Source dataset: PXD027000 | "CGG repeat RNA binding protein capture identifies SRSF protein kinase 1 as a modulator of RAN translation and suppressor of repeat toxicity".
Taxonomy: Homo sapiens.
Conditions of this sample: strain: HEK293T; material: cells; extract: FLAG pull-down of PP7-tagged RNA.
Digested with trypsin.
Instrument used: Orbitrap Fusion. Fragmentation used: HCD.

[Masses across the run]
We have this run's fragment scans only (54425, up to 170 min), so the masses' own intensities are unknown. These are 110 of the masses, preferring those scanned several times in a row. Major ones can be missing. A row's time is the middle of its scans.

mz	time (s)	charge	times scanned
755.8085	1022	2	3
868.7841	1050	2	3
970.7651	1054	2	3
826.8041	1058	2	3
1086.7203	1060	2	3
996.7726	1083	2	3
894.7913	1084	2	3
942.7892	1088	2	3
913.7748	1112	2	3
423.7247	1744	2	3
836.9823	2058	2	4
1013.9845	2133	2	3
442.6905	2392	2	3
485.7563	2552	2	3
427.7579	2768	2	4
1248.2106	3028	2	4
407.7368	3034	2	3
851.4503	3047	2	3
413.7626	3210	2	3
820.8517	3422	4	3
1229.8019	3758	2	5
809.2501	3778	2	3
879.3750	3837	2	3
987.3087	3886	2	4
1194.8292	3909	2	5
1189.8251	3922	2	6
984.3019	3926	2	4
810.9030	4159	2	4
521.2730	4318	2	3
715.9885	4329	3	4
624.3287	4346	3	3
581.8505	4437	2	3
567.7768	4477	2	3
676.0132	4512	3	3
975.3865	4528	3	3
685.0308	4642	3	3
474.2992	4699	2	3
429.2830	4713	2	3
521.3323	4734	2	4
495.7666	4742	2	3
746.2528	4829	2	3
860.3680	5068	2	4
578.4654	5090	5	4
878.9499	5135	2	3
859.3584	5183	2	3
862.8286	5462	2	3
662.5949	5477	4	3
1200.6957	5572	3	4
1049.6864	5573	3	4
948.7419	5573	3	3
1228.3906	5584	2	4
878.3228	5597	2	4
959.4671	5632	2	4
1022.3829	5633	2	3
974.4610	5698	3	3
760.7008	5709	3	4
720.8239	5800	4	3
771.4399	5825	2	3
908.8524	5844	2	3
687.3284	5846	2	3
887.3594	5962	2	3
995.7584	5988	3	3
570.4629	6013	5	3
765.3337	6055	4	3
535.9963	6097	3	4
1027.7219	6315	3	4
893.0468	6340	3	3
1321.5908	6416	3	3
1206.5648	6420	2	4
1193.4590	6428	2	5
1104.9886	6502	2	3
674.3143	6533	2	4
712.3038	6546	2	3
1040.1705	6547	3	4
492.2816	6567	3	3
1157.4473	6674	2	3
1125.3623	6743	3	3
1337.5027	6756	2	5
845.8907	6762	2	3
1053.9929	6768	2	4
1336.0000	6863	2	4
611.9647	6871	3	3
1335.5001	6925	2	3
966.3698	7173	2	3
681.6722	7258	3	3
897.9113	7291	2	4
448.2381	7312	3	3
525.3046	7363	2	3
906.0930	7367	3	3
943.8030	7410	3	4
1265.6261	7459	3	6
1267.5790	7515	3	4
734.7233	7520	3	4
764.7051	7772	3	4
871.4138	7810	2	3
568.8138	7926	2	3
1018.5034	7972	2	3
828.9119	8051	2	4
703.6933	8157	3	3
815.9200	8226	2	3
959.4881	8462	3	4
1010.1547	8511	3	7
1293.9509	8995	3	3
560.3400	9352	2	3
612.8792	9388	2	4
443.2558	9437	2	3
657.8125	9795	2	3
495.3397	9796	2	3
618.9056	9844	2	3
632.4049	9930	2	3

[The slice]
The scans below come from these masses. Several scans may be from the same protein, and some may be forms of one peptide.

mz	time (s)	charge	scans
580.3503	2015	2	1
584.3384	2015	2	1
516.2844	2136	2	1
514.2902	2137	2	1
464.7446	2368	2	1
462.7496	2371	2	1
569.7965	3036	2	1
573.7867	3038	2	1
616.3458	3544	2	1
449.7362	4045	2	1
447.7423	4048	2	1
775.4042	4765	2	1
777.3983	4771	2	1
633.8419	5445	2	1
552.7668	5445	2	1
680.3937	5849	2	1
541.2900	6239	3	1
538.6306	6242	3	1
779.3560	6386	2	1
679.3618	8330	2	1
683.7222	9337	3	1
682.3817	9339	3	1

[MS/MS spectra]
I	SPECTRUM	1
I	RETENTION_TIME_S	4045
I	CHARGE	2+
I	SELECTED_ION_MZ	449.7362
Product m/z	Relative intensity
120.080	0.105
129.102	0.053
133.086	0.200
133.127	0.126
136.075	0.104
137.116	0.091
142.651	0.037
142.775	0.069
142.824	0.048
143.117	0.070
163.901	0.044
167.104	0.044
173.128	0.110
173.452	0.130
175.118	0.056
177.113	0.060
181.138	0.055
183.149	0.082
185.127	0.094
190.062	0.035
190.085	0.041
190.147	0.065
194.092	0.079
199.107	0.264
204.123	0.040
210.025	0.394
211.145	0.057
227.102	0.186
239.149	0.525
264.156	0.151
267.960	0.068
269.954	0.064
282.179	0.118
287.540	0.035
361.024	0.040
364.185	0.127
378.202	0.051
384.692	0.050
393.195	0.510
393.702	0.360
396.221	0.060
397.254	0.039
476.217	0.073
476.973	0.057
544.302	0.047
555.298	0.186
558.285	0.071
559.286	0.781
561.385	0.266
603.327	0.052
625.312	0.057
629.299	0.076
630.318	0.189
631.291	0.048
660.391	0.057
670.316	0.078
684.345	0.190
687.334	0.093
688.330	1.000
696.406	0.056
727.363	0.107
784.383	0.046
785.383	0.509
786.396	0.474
Plausible peptides:
  LPEYNPR[Label:13C(6)15N(4)] | 99%
Protein: Protein RCC2 (RCC2, Q9P258)
Assigned peaks: {"imm Y": 136.075, "a2": 183.149, "y1": 185.127, "b2": 211.145, "y2": 282.179, "y6²⁺": 393.195, "y3": 396.221, "y4": 559.286, "y5-H2O": 670.316, "y5": 688.330, "y6": 785.383}

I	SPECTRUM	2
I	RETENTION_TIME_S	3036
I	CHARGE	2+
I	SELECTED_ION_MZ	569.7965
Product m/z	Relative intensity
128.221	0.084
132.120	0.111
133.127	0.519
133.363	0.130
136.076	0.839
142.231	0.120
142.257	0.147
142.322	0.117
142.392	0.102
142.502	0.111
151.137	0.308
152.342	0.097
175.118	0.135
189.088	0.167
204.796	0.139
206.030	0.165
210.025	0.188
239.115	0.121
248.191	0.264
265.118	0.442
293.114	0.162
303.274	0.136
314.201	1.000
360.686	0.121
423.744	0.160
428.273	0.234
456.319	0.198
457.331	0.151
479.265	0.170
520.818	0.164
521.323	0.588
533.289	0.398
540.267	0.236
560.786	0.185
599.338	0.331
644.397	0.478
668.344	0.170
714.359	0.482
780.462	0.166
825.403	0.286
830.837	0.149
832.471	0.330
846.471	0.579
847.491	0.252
Plausible peptides:
  YEK[Label:2H(4)]DVADYK[Label:2H(4)] | 99%
Protein: High mobility group protein B3 (HMGB3, O15347)
Assigned peaks: {"y1-H2O": 133.127, "imm Y": 136.076, "y1": 151.137, "a2": 265.118, "b2": 293.114, "y2": 314.201, "y7²⁺": 423.744, "y8-H2O²⁺": 479.265, "b4": 540.267, "precursor-H2O²⁺": 560.786, "y5": 599.338, "y6": 714.359, "b7": 825.403, "y7": 846.471}

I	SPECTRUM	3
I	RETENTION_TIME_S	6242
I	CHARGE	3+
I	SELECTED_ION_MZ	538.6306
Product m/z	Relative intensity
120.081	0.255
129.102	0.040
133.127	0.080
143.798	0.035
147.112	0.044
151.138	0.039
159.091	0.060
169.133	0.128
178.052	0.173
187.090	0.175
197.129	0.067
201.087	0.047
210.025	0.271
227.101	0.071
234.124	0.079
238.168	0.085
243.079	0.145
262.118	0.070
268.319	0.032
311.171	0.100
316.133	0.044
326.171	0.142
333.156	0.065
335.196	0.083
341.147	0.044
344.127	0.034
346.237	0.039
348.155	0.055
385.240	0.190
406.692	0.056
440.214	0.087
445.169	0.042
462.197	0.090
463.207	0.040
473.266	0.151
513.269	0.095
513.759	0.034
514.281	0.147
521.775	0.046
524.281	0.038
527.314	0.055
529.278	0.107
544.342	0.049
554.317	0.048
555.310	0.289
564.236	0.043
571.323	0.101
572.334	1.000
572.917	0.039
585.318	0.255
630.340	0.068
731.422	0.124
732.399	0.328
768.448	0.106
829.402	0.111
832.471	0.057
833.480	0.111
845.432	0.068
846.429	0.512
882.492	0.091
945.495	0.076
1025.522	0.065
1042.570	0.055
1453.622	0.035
Plausible peptides:
  K[Label:2H(4)]NPEVPVNFAEFSK[Label:2H(4)] | 99%
Protein: High mobility group protein B3 (HMGB3, O15347)
Assigned peaks: {"imm F": 120.081, "y1-H2O": 133.127, "y1": 151.138, "internal VP-CO": 169.133, "internal VP": 197.129, "internal AE": 201.087, "internal PE": 227.101, "internal NF-CO": 234.124, "y2": 238.168, "internal NF": 262.118, "internal PVN": 311.171, "internal PEV": 326.171, "internal NFA": 333.156, "b6²⁺": 335.196, "internal NPE": 341.147, "internal FAE": 348.155, "y3": 385.240, "internal NPEV": 440.214, "internal NFAE": 462.197, "b4": 473.266, "y9-NH3²⁺": 513.269, "y4": 514.281, "y9²⁺": 521.775, "internal PVNFA": 529.278, "a5": 544.342, "b5-H2O": 554.317, "b5-NH3": 555.310, "y10²⁺": 571.323, "b5": 572.334, "y5": 585.318, "y6": 732.399, "b7": 768.448, "y7-NH3": 829.402, "y7": 846.429, "b8": 882.492, "y8": 945.495, "y9-NH3": 1025.522}

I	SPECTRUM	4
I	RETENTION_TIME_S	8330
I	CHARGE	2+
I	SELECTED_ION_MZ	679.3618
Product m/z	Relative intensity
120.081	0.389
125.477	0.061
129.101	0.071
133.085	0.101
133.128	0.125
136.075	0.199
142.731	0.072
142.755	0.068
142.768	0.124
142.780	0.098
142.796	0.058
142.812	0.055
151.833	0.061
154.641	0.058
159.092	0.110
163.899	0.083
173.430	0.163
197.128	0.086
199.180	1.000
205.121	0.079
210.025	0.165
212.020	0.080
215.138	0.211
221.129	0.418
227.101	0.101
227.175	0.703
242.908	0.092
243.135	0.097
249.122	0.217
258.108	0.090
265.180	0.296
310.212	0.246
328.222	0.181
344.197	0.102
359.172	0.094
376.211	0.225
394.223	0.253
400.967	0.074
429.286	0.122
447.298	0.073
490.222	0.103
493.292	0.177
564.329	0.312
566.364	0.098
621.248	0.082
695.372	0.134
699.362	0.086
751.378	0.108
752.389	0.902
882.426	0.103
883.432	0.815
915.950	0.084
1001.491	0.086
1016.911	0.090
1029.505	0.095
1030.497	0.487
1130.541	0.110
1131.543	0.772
Plausible peptides:
  LLTFMGMAVENK[Label:2H(4)] | 99%
Protein: Eukaryotic translation initiation factor 3 subunit M (EIF3M, Q7L2H7)
Assigned peaks: {"imm F": 120.081, "y1-H2O": 133.128, "internal LT-H2O": 197.128, "a2": 199.180, "internal LT": 215.138, "internal TF-CO": 221.129, "b2": 227.175, "internal TF": 249.122, "y2": 265.180, "b3-H2O": 310.212, "b3": 328.222, "internal GMAV": 359.172, "y3-H2O": 376.211, "y3": 394.223, "y4": 493.292, "y5": 564.329, "y6": 695.372, "y7": 752.389, "y8": 883.432, "y9": 1030.497, "y10": 1131.543}

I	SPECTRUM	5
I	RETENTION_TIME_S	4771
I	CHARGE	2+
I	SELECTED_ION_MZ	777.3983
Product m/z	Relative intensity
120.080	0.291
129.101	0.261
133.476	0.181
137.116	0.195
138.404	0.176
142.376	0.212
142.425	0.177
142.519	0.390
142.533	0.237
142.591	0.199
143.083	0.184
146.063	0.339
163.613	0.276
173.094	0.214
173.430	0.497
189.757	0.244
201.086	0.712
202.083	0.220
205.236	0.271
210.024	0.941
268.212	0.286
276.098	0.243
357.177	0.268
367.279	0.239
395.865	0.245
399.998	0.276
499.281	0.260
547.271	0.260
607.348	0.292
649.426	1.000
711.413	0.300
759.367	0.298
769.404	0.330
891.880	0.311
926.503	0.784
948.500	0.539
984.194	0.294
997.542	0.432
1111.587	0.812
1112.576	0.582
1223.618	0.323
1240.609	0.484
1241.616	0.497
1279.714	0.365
Plausible peptides:
  EALENANTNTEVLK[Label:13C(6)15N(2)] | 99%
Protein: Charged multivesicular body protein 4b (CHMP4B, Q9H444)
Assigned peaks: {"y1-H2O": 137.116, "a2": 173.094, "b2": 201.086, "y2": 268.212, "internal LEN": 357.177, "y3": 367.279, "y9²⁺": 499.281, "y6": 711.413, "y8": 926.503, "y9": 997.542, "y10": 1111.587, "y11-NH3": 1223.618}

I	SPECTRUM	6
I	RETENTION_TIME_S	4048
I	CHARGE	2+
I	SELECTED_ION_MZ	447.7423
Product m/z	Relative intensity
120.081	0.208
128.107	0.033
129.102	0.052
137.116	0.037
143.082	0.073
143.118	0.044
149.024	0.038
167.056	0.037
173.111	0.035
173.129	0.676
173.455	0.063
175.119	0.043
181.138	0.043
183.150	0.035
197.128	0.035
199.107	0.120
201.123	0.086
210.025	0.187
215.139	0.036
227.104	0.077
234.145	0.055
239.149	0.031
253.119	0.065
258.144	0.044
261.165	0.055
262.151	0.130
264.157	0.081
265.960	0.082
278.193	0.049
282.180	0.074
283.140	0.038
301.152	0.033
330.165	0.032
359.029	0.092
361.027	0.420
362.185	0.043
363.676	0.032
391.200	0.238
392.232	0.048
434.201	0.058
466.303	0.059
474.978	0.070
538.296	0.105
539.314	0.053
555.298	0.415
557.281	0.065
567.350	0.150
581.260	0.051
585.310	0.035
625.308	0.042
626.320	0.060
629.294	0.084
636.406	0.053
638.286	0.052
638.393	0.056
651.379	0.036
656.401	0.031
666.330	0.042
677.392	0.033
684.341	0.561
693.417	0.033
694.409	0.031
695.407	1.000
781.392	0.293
Against scan 1, this peptide measures about 3.99 Da lighter. Moved by the same mass: that scan's y1 to 181.138, y2 to 278.193, y3 to 392.232, y4 to 555.298, y5 to 684.341.
Plausible peptides:
  LPEYNPR[Label:13C(6)] | 99%
Protein: Protein RCC2 (RCC2, Q9P258)
Assigned peaks: {"y1": 181.138, "a2": 183.150, "y2-NH3": 261.165, "y2": 278.193, "y6²⁺": 391.200, "y3": 392.232, "y4": 555.298, "y5-H2O": 666.330, "y5": 684.341, "y6": 781.392}

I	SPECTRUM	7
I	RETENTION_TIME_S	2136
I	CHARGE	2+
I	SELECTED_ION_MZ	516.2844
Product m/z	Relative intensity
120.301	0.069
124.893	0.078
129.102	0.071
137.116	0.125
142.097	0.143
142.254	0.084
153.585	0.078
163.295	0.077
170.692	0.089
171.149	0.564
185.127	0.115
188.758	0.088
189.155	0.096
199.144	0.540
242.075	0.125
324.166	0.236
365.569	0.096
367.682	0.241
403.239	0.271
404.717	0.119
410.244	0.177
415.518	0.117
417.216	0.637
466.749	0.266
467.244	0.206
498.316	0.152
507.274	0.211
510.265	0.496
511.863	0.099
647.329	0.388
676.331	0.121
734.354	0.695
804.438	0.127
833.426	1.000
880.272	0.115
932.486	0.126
Plausible peptides:
  VVVSHSTHR[Label:13C(6)15N(4)] | 99%
Protein: Eukaryotic translation initiation factor 3 subunit M (EIF3M, Q7L2H7)
Assigned peaks: {"a2": 171.149, "y1": 185.127, "b2": 199.144, "y5²⁺": 324.166, "y6²⁺": 367.682, "y7²⁺": 417.216, "y8²⁺": 466.749, "precursor-H2O²⁺": 507.274, "y4": 510.265, "y5": 647.329, "y6": 734.354, "y7": 833.426, "y8": 932.486}

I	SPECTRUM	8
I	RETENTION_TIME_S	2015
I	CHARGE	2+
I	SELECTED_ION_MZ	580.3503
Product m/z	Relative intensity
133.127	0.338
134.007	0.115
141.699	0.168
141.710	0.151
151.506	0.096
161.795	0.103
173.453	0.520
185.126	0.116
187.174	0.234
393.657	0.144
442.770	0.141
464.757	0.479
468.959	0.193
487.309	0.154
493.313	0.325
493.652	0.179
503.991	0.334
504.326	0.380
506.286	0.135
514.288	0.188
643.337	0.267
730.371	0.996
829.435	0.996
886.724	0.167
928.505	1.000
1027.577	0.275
Plausible peptides:
  K[Label:2H(4)]VVVSHSTHR[Label:13C(6)] | 99%
Protein: Eukaryotic translation initiation factor 3 subunit M (EIF3M, Q7L2H7)
Assigned peaks: {"y8²⁺": 464.757, "y4": 506.286, "y9²⁺": 514.288, "y5": 643.337, "y6": 730.371, "y7": 829.435, "y8": 928.505, "y9": 1027.577}

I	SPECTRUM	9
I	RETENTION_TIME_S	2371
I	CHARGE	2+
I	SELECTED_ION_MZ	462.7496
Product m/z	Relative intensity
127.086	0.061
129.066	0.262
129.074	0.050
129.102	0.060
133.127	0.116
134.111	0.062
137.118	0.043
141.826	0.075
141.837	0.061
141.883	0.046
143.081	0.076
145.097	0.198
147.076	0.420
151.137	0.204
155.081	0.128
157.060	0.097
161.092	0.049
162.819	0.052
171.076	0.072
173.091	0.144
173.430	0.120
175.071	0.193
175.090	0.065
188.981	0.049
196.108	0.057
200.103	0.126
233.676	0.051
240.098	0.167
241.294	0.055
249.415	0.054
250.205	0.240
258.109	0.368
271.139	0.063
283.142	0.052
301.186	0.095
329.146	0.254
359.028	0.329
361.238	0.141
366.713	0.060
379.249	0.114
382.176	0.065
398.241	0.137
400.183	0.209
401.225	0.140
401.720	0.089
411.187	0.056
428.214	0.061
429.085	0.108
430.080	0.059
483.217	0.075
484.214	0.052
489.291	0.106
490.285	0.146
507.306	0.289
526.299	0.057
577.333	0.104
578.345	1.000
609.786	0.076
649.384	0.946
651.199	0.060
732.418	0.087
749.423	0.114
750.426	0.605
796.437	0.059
Plausible peptides:
  SSTAAQEVK[Label:2H(4)] | 99%
Protein: Protein RCC2 (RCC2, Q9P258)
Assigned peaks: {"y1-H2O": 133.127, "y1-NH3": 134.111, "internal AA": 143.081, "internal TA-CO": 145.097, "a2": 147.076, "y1": 151.137, "internal TA-H2O": 155.081, "b2-H2O": 157.060, "internal TA": 173.091, "b2": 175.071, "internal AQ": 200.103, "y2": 250.205, "b3-H2O": 258.109, "internal AAQ": 271.139, "b4-H2O": 329.146, "y3-H2O": 361.238, "y7-H2O²⁺": 366.713, "y3": 379.249, "b5-H2O": 400.183, "internal AQEV": 428.214, "y4-H2O": 489.291, "y4-NH3": 490.285, "y4": 507.306, "y5": 578.345, "y6": 649.384, "y7-H2O": 732.418, "y7": 750.426}

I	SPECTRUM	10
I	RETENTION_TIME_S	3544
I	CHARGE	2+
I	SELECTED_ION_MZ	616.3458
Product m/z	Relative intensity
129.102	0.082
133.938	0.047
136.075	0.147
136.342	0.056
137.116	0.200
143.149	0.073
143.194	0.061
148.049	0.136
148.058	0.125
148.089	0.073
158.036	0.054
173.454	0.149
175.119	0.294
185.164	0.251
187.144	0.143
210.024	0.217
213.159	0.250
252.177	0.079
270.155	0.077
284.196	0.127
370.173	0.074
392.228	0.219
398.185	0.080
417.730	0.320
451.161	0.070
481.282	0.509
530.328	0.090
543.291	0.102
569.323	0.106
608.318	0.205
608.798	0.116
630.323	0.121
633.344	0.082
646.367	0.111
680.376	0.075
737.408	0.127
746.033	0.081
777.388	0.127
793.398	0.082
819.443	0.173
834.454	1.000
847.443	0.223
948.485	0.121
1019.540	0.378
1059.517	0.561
Plausible peptides:
  VLANPGNSQVAR[Label:13C(6)] | 99%
Protein: Importin subunit beta-1 (KPNB1, Q14974)
Assigned peaks: {"a2": 185.164, "b2": 213.159, "y2": 252.177, "b3": 284.196, "y8²⁺": 417.730, "y6": 680.376, "y7": 737.408, "y8": 834.454, "y9": 948.485, "y10": 1019.540}

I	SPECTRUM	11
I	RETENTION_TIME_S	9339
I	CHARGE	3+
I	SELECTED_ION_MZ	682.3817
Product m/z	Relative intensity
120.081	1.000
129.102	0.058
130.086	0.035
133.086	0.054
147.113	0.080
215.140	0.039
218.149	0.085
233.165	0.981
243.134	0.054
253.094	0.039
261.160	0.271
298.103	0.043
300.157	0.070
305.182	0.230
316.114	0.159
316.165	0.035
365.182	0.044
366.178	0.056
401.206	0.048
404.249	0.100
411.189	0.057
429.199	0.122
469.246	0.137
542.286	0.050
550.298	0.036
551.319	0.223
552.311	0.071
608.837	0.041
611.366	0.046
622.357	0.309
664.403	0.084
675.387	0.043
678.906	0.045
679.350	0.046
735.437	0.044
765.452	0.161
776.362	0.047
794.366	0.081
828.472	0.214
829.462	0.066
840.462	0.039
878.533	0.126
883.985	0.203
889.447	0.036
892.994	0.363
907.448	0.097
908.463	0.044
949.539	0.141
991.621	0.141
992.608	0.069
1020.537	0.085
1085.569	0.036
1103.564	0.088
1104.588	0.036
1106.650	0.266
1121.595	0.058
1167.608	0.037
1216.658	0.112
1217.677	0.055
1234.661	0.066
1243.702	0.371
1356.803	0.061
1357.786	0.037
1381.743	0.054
Plausible peptides:
  FLEGELIHDLLTIFVSAK | 99%
Protein: Eukaryotic translation initiation factor 3 subunit M (EIF3M, Q7L2H7)
Assigned peaks: {"imm F": 120.081, "y1-H2O": 129.102, "y1-NH3": 130.086, "y1": 147.113, "internal LT": 215.140, "y2": 218.149, "a2": 233.165, "internal LE": 243.134, "internal HD": 253.094, "b2": 261.160, "internal EGE-H2O": 298.103, "internal LEG": 300.157, "y3": 305.182, "internal EGE": 316.114, "internal IHD": 366.178, "y4": 404.249, "internal LEGE": 429.199, "y5": 551.319, "y11²⁺": 622.357, "y6": 664.403, "y12²⁺": 678.906, "y13²⁺": 735.437, "y7": 765.452, "y15²⁺": 828.472, "y8": 878.533, "y16-H2O²⁺": 883.985, "y16²⁺": 892.994, "y17²⁺": 949.539, "y9": 991.621, "y10": 1106.650, "b10": 1167.608, "y11": 1243.702, "y12": 1356.803, "b12": 1381.743}

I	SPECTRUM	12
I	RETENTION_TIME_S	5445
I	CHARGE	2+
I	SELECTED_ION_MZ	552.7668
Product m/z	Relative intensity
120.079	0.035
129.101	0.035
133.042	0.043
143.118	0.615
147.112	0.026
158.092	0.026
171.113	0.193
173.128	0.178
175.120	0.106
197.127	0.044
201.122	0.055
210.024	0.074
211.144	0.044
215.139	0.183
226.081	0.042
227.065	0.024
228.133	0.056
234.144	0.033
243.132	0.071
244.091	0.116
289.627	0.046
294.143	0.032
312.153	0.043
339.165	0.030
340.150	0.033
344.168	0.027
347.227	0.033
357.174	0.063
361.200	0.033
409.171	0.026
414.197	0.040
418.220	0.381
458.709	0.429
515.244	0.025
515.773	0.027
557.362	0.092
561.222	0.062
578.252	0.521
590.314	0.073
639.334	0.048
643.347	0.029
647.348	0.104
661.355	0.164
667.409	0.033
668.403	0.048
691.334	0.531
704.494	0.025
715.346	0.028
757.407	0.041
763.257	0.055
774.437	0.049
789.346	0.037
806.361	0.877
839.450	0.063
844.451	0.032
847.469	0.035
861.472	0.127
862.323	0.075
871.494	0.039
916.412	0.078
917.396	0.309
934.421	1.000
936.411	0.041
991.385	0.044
Plausible peptides:
  AVQDLC[Carbamidomethyl]GWR | 99%
Protein: Protein RCC2 (RCC2, Q9P258)
Assigned peaks: {"imm C(cam)": 133.042, "a2": 143.118, "y1-NH3": 158.092, "b2": 171.113, "y1": 175.120, "internal VQ": 228.133, "internal QD": 244.091, "y4²⁺": 289.627, "y2-NH3": 344.168, "internal QDL": 357.174, "y2": 361.200, "b4": 414.197, "y3": 418.220, "y7-H2O²⁺": 458.709, "y4-NH3": 561.222, "y4": 578.252, "y5": 691.334, "y6-NH3": 789.346, "y6": 806.361, "y7-H2O": 916.412, "y7-NH3": 917.396, "y7": 934.421}

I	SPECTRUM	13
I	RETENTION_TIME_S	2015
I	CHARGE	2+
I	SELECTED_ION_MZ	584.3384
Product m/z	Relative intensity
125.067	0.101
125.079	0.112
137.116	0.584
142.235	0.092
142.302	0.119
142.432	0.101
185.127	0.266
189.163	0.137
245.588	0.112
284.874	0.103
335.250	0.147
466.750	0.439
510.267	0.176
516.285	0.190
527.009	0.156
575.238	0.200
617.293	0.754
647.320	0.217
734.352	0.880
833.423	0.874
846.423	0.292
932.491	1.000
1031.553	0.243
Compared with scan 7, the neutral mass is about 136.11 Da heavier. The peaks in common include scan 7's y1, y4, y5, y6, y7, y8 and y8²⁺. Moved by the same mass: that scan's b2 to 335.250 (b3 here).
Plausible peptides:
  K[Label:13C(6)15N(2)]VVVSHSTHR[Label:13C(6)15N(4)] | 99%
Protein: Eukaryotic translation initiation factor 3 subunit M (EIF3M, Q7L2H7)
Assigned peaks: {"y1": 185.127, "b3": 335.250, "y8²⁺": 466.750, "y4": 510.267, "y9²⁺": 516.285, "y5": 647.320, "y6": 734.352, "y7": 833.423, "y8": 932.491, "y9": 1031.553}

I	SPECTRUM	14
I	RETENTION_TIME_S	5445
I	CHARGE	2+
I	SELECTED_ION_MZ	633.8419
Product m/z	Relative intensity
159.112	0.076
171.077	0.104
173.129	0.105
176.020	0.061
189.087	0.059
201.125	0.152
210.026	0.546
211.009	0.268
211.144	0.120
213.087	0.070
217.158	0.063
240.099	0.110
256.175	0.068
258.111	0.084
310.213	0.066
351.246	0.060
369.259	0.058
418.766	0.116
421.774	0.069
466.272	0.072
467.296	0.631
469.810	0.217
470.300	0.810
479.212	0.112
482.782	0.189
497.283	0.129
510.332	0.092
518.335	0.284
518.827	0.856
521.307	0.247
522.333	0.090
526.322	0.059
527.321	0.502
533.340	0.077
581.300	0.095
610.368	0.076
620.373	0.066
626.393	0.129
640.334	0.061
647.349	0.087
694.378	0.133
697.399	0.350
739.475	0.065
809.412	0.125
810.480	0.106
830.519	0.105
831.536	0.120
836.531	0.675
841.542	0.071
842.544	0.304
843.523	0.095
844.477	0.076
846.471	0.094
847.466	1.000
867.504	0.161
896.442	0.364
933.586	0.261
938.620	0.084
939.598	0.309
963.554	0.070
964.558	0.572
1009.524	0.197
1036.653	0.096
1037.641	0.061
Plausible peptides:
  STNPGISIGDVAK[Label:13C(6)15N(2)] | 90%
Protein: High mobility group protein B3 (HMGB3, O15347)
Assigned peaks: {"b2-H2O": 171.077, "b2": 189.087, "y10²⁺": 482.782, "y5": 497.283, "y6": 610.368, "y7": 697.399, "b9-H2O": 809.412, "y8": 810.480, "y9": 867.504, "y10": 964.558}

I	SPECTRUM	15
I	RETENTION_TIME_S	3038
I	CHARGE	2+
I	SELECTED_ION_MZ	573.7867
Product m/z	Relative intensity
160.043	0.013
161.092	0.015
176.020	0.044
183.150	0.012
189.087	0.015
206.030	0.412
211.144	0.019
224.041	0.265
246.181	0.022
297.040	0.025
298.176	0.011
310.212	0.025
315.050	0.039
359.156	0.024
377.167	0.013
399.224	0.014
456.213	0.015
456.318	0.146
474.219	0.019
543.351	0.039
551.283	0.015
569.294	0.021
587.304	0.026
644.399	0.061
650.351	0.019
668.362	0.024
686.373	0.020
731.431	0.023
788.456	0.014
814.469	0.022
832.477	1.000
Plausible peptides: unidentified

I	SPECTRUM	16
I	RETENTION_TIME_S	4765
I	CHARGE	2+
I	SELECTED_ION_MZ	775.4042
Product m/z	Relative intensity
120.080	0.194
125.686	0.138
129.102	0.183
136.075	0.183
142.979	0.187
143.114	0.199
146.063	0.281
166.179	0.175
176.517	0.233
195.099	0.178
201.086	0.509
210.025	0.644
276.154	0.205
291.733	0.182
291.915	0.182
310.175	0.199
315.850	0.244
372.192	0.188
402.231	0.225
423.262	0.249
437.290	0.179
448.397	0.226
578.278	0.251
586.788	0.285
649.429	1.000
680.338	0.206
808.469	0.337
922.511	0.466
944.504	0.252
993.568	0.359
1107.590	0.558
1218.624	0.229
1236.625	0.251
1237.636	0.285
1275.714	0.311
Relative to scan 5, the neutral mass is about 3.99 Da lighter. The peaks in common include scan 5's b2. Shifted by that mass: that scan's y8 to 922.511, y10 to 1107.590.
Plausible peptides:
  EALENANTNTEVLK[Label:2H(4)] | 90%
Protein: Charged multivesicular body protein 4b (CHMP4B, Q9H444)
Assigned peaks: {"b2": 201.086, "y7": 808.469, "y8": 922.511, "y10": 1107.590, "y11-H2O": 1218.624, "y11": 1236.625, "y11 M+1": 1237.636}

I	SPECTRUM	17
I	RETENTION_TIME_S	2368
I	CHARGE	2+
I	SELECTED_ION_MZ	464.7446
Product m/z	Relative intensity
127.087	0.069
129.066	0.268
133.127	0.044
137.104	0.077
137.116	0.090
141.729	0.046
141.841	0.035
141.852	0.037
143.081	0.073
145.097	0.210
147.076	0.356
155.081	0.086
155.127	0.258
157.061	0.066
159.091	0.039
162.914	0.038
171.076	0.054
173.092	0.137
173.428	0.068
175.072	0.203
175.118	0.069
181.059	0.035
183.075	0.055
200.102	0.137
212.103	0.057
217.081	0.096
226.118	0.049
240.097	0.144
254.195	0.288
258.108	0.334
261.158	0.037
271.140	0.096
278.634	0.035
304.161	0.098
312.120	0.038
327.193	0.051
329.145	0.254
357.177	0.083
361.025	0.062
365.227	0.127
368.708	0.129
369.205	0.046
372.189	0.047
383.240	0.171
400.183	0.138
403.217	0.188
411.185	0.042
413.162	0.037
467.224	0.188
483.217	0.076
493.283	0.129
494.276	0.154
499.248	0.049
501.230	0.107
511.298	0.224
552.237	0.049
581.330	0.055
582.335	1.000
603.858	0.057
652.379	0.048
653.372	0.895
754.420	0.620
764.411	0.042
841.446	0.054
Relative to scan 9, this peptide measures about 3.99 Da heavier. The peaks in common include scan 9's b2. Moved by the same mass: that scan's y1 to 155.127, y2 to 254.195, y3 to 383.240, y4 to 511.298, y5 to 582.335.
Plausible peptides:
  SSTAAQEVK[Label:13C(6)15N(2)] | 99%
Protein: Protein RCC2 (RCC2, Q9P258)
Assigned peaks: {"y1-H2O": 137.116, "internal AA": 143.081, "internal TA-CO": 145.097, "a2": 147.076, "internal TA-H2O": 155.081, "y1": 155.127, "b2-H2O": 157.061, "internal TA": 173.092, "b2": 175.072, "internal AQ": 200.102, "y2": 254.195, "b3-H2O": 258.108, "internal AAQ": 271.140, "y6²⁺": 327.193, "b4-H2O": 329.145, "internal QEV": 357.177, "y3-H2O": 365.227, "y7-H2O²⁺": 368.708, "y7-NH3²⁺": 369.205, "internal TAAQ": 372.189, "y3": 383.240, "b5-H2O": 400.183, "y4-H2O": 493.283, "y4-NH3": 494.276, "y4": 511.298, "y5": 582.335, "y6": 653.372, "y7": 754.420, "y8": 841.446}

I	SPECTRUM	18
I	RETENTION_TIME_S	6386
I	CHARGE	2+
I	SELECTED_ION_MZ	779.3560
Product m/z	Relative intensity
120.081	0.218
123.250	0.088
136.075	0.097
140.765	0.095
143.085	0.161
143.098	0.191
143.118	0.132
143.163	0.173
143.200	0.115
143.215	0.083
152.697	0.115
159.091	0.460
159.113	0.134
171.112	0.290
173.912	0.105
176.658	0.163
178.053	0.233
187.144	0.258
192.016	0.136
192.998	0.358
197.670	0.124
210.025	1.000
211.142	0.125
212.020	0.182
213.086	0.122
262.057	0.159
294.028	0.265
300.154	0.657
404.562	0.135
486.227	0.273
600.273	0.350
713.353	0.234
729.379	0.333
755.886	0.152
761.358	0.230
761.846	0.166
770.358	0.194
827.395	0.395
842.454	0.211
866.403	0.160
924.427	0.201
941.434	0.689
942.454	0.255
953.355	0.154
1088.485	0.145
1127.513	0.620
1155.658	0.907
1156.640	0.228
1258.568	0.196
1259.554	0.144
Plausible peptides:
  LGEMWNNLNDSEK[Label:13C(6)15N(2)] | 99%
Protein: High mobility group protein B3 (HMGB3, O15347)
Assigned peaks: {"a2": 143.118, "imm W": 159.091, "b2": 171.112, "b3": 300.154, "y4": 486.227, "y5": 600.273, "y6": 713.353, "precursor-H2O²⁺": 770.358, "y7": 827.395, "y8": 941.434, "y9": 1127.513, "y10": 1258.568}

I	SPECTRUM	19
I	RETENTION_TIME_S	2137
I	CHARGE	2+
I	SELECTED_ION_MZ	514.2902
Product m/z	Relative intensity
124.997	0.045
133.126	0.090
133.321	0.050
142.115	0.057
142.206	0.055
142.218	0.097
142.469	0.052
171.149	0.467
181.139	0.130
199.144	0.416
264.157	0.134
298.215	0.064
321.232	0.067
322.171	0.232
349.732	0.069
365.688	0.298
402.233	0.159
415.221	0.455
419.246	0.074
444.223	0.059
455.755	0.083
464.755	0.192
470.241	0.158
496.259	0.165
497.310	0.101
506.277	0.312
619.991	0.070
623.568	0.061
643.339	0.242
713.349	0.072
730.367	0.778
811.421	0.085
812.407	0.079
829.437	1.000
Relative to scan 7, this peptide measures about 3.99 Da lighter. Recurring here: scan 7's b2. Shifted by that mass, divided by the ion's charge: scan 7's y1 to 181.139, y4 to 506.277, y5 to 643.339, y5²⁺ to 322.171, y6 to 730.367.
Plausible peptides:
  VVVSHSTHR[Label:13C(6)] | 99%
Protein: Eukaryotic translation initiation factor 3 subunit M (EIF3M, Q7L2H7)
Assigned peaks: {"a2": 171.149, "y1": 181.139, "b2": 199.144, "b3": 298.215, "y5²⁺": 322.171, "y6²⁺": 365.688, "y7²⁺": 415.221, "y3": 419.246, "y8-H2O²⁺": 455.755, "y8²⁺": 464.755, "y4": 506.277, "y5": 643.339, "y6": 730.367, "y7-H2O": 811.421, "y7-NH3": 812.407, "y7": 829.437}

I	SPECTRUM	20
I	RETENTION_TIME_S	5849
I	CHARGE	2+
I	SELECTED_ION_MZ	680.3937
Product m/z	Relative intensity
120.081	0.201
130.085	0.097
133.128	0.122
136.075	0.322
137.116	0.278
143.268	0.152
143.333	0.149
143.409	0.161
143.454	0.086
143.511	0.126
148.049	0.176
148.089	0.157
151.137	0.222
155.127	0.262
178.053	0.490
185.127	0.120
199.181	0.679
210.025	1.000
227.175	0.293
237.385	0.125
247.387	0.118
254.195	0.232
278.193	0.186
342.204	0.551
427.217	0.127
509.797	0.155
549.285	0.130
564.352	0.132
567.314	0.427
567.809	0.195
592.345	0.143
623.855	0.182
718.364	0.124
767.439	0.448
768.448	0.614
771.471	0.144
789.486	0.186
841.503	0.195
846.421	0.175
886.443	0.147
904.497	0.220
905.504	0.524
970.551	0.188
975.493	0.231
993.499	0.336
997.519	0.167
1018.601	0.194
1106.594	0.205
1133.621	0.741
Plausible peptides:
  LLYEALVDC[Carbamidomethyl]K[Label:2H(4)]K[Label:2H(4)] | 99%
Protein: Eukaryotic translation initiation factor 3 subunit M (EIF3M, Q7L2H7)
Assigned peaks: {"y1-H2O": 133.128, "imm Y": 136.075, "y1": 151.137, "a2": 199.181, "b2": 227.175, "y9²⁺": 567.314, "y10²⁺": 623.855, "y7": 841.503, "y8": 970.551, "y9": 1133.621}

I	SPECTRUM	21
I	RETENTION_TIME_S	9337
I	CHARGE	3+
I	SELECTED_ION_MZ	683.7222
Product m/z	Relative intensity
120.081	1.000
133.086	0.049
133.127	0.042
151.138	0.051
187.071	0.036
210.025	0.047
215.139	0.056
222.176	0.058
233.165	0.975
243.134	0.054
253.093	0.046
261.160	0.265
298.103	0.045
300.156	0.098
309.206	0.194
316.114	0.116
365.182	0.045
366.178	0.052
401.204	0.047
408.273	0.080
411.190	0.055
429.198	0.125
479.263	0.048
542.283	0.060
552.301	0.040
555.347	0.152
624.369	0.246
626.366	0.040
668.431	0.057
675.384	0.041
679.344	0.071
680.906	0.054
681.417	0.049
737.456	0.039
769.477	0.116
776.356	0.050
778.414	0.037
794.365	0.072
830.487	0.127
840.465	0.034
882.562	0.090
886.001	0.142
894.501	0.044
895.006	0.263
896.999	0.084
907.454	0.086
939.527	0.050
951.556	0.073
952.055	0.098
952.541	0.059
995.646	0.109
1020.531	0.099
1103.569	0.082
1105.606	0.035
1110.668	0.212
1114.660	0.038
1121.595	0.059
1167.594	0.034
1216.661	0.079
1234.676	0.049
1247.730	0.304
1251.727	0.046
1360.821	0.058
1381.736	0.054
Relative to scan 11, this peptide measures about 4.02 Da heavier. The peaks in common include scan 11's b2, b10 and b12. Moved by the same mass: that scan's y1 to 151.138, y2 to 222.176, y3 to 309.206, y4 to 408.273, y5 to 555.347.
Plausible peptides:
  FLEGELIHDLLTIFVSAK[Label:2H(4)] | 99%
Protein: Eukaryotic translation initiation factor 3 subunit M (EIF3M, Q7L2H7)
Assigned peaks: {"imm F": 120.081, "y1-H2O": 133.127, "y1": 151.138, "internal EG": 187.071, "internal LT": 215.139, "y2": 222.176, "a2": 233.165, "internal LE": 243.134, "internal HD": 253.093, "b2": 261.160, "internal EGE-H2O": 298.103, "internal LEG": 300.156, "y3": 309.206, "internal EGE": 316.114, "internal IHD": 366.178, "y4": 408.273, "internal LEGE": 429.198, "internal LIHD": 479.263, "y5": 555.347, "y11²⁺": 624.369, "y6": 668.431, "y12²⁺": 680.906, "y13²⁺": 737.456, "y7": 769.477, "y15²⁺": 830.487, "y8": 882.562, "y16-H2O²⁺": 886.001, "y16²⁺": 895.006, "y17²⁺": 951.556, "y17²⁺ M+1": 952.055, "y9": 995.646, "y10": 1110.668, "b10": 1167.594, "y11": 1247.730, "y12": 1360.821, "b12": 1381.736}

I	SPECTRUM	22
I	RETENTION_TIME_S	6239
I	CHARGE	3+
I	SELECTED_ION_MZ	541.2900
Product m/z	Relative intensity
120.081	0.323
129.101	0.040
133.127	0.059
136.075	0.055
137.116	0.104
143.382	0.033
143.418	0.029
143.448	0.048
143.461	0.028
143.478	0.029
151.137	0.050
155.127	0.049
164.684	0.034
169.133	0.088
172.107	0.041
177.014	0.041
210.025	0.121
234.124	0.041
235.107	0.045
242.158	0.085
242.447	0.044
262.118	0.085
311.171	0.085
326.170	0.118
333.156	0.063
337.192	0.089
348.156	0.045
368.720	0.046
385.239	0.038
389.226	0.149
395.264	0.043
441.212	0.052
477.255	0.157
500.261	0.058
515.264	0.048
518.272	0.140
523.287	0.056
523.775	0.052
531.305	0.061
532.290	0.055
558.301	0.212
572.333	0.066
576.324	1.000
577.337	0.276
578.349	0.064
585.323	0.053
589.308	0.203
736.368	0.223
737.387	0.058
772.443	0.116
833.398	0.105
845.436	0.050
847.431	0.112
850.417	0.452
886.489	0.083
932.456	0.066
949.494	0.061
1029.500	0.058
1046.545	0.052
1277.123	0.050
Plausible peptides:
  K[Label:13C(6)15N(2)]NPEVPVNFAEFSK[Label:13C(6)15N(2)] | 99%
Protein: High mobility group protein B3 (HMGB3, O15347)
Assigned peaks: {"imm F": 120.081, "y1-H2O": 137.116, "y1": 155.127, "internal NF-CO": 234.124, "internal FS": 235.107, "y2": 242.158, "internal NF": 262.118, "internal PVN": 311.171, "internal PEV": 326.170, "internal NFA": 333.156, "b6²⁺": 337.192, "internal FAE": 348.156, "y3": 389.226, "b4": 477.255, "y4-H2O": 500.261, "y9-NH3²⁺": 515.264, "y4": 518.272, "y9²⁺": 523.775, "b5": 576.324, "y5": 589.308, "y6": 736.368, "b7": 772.443, "y7-NH3": 833.398, "y7": 850.417, "b8": 886.489, "y8-NH3": 932.456, "y8": 949.494, "y9-NH3": 1029.500, "y9": 1046.545}

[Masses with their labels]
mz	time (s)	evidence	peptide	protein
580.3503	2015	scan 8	K[Label:2H(4)]VVVSHSTHR[Label:13C(6)]	EIF3M
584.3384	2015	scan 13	K[Label:13C(6)15N(2)]VVVSHSTHR[Label:13C(6)15N(4)]	EIF3M
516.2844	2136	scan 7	VVVSHSTHR[Label:13C(6)15N(4)]	EIF3M
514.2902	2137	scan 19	VVVSHSTHR[Label:13C(6)]	EIF3M
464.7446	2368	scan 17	SSTAAQEVK[Label:13C(6)15N(2)]	RCC2
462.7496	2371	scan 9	SSTAAQEVK[Label:2H(4)]	RCC2
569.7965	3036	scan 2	YEK[Label:2H(4)]DVADYK[Label:2H(4)]	HMGB3
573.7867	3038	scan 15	unknown	-
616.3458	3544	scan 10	VLANPGNSQVAR[Label:13C(6)]	KPNB1
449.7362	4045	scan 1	LPEYNPR[Label:13C(6)15N(4)]	RCC2
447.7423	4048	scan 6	LPEYNPR[Label:13C(6)]	RCC2
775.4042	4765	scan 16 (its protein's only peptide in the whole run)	EALENANTNTEVLK[Label:2H(4)]	CHMP4B (rests on one peptide)
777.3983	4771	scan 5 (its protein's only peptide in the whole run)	EALENANTNTEVLK[Label:13C(6)15N(2)]	CHMP4B (rests on one peptide)
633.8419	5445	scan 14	STNPGISIGDVAK[Label:13C(6)15N(2)]	HMGB3
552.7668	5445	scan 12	AVQDLC[Carbamidomethyl]GWR	RCC2
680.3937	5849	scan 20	LLYEALVDC[Carbamidomethyl]K[Label:2H(4)]K[Label:2H(4)]	EIF3M
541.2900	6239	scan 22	K[Label:13C(6)15N(2)]NPEVPVNFAEFSK[Label:13C(6)15N(2)]	HMGB3
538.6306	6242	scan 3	K[Label:2H(4)]NPEVPVNFAEFSK[Label:2H(4)]	HMGB3
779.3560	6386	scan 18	LGEMWNNLNDSEK[Label:13C(6)15N(2)]	HMGB3
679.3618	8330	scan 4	LLTFMGMAVENK[Label:2H(4)]	EIF3M
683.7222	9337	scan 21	FLEGELIHDLLTIFVSAK[Label:2H(4)]	EIF3M
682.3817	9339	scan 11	FLEGELIHDLLTIFVSAK	EIF3M

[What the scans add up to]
- Scans 1, 6, 9, 12 and 17: 3 peptides of Protein RCC2 (RCC2, Q9P258). These scans cover residues 423-431, 471-479 and 514-520 of its 522 residues.
- Scans 2, 3, 14, 18 and 22: 4 peptides of High mobility group protein B3 (HMGB3, O15347). These scans cover residues 30-43, 113-125, 127-139 and 153-161 of its 200 residues.
- Scans 4, 7, 8, 11, 13, 19, 20 and 21: 5 peptides of Eukaryotic translation initiation factor 3 subunit M (EIF3M, Q7L2H7). These scans cover residues 167-177, 231-248, 279-290 and 331-340 of its 374 residues.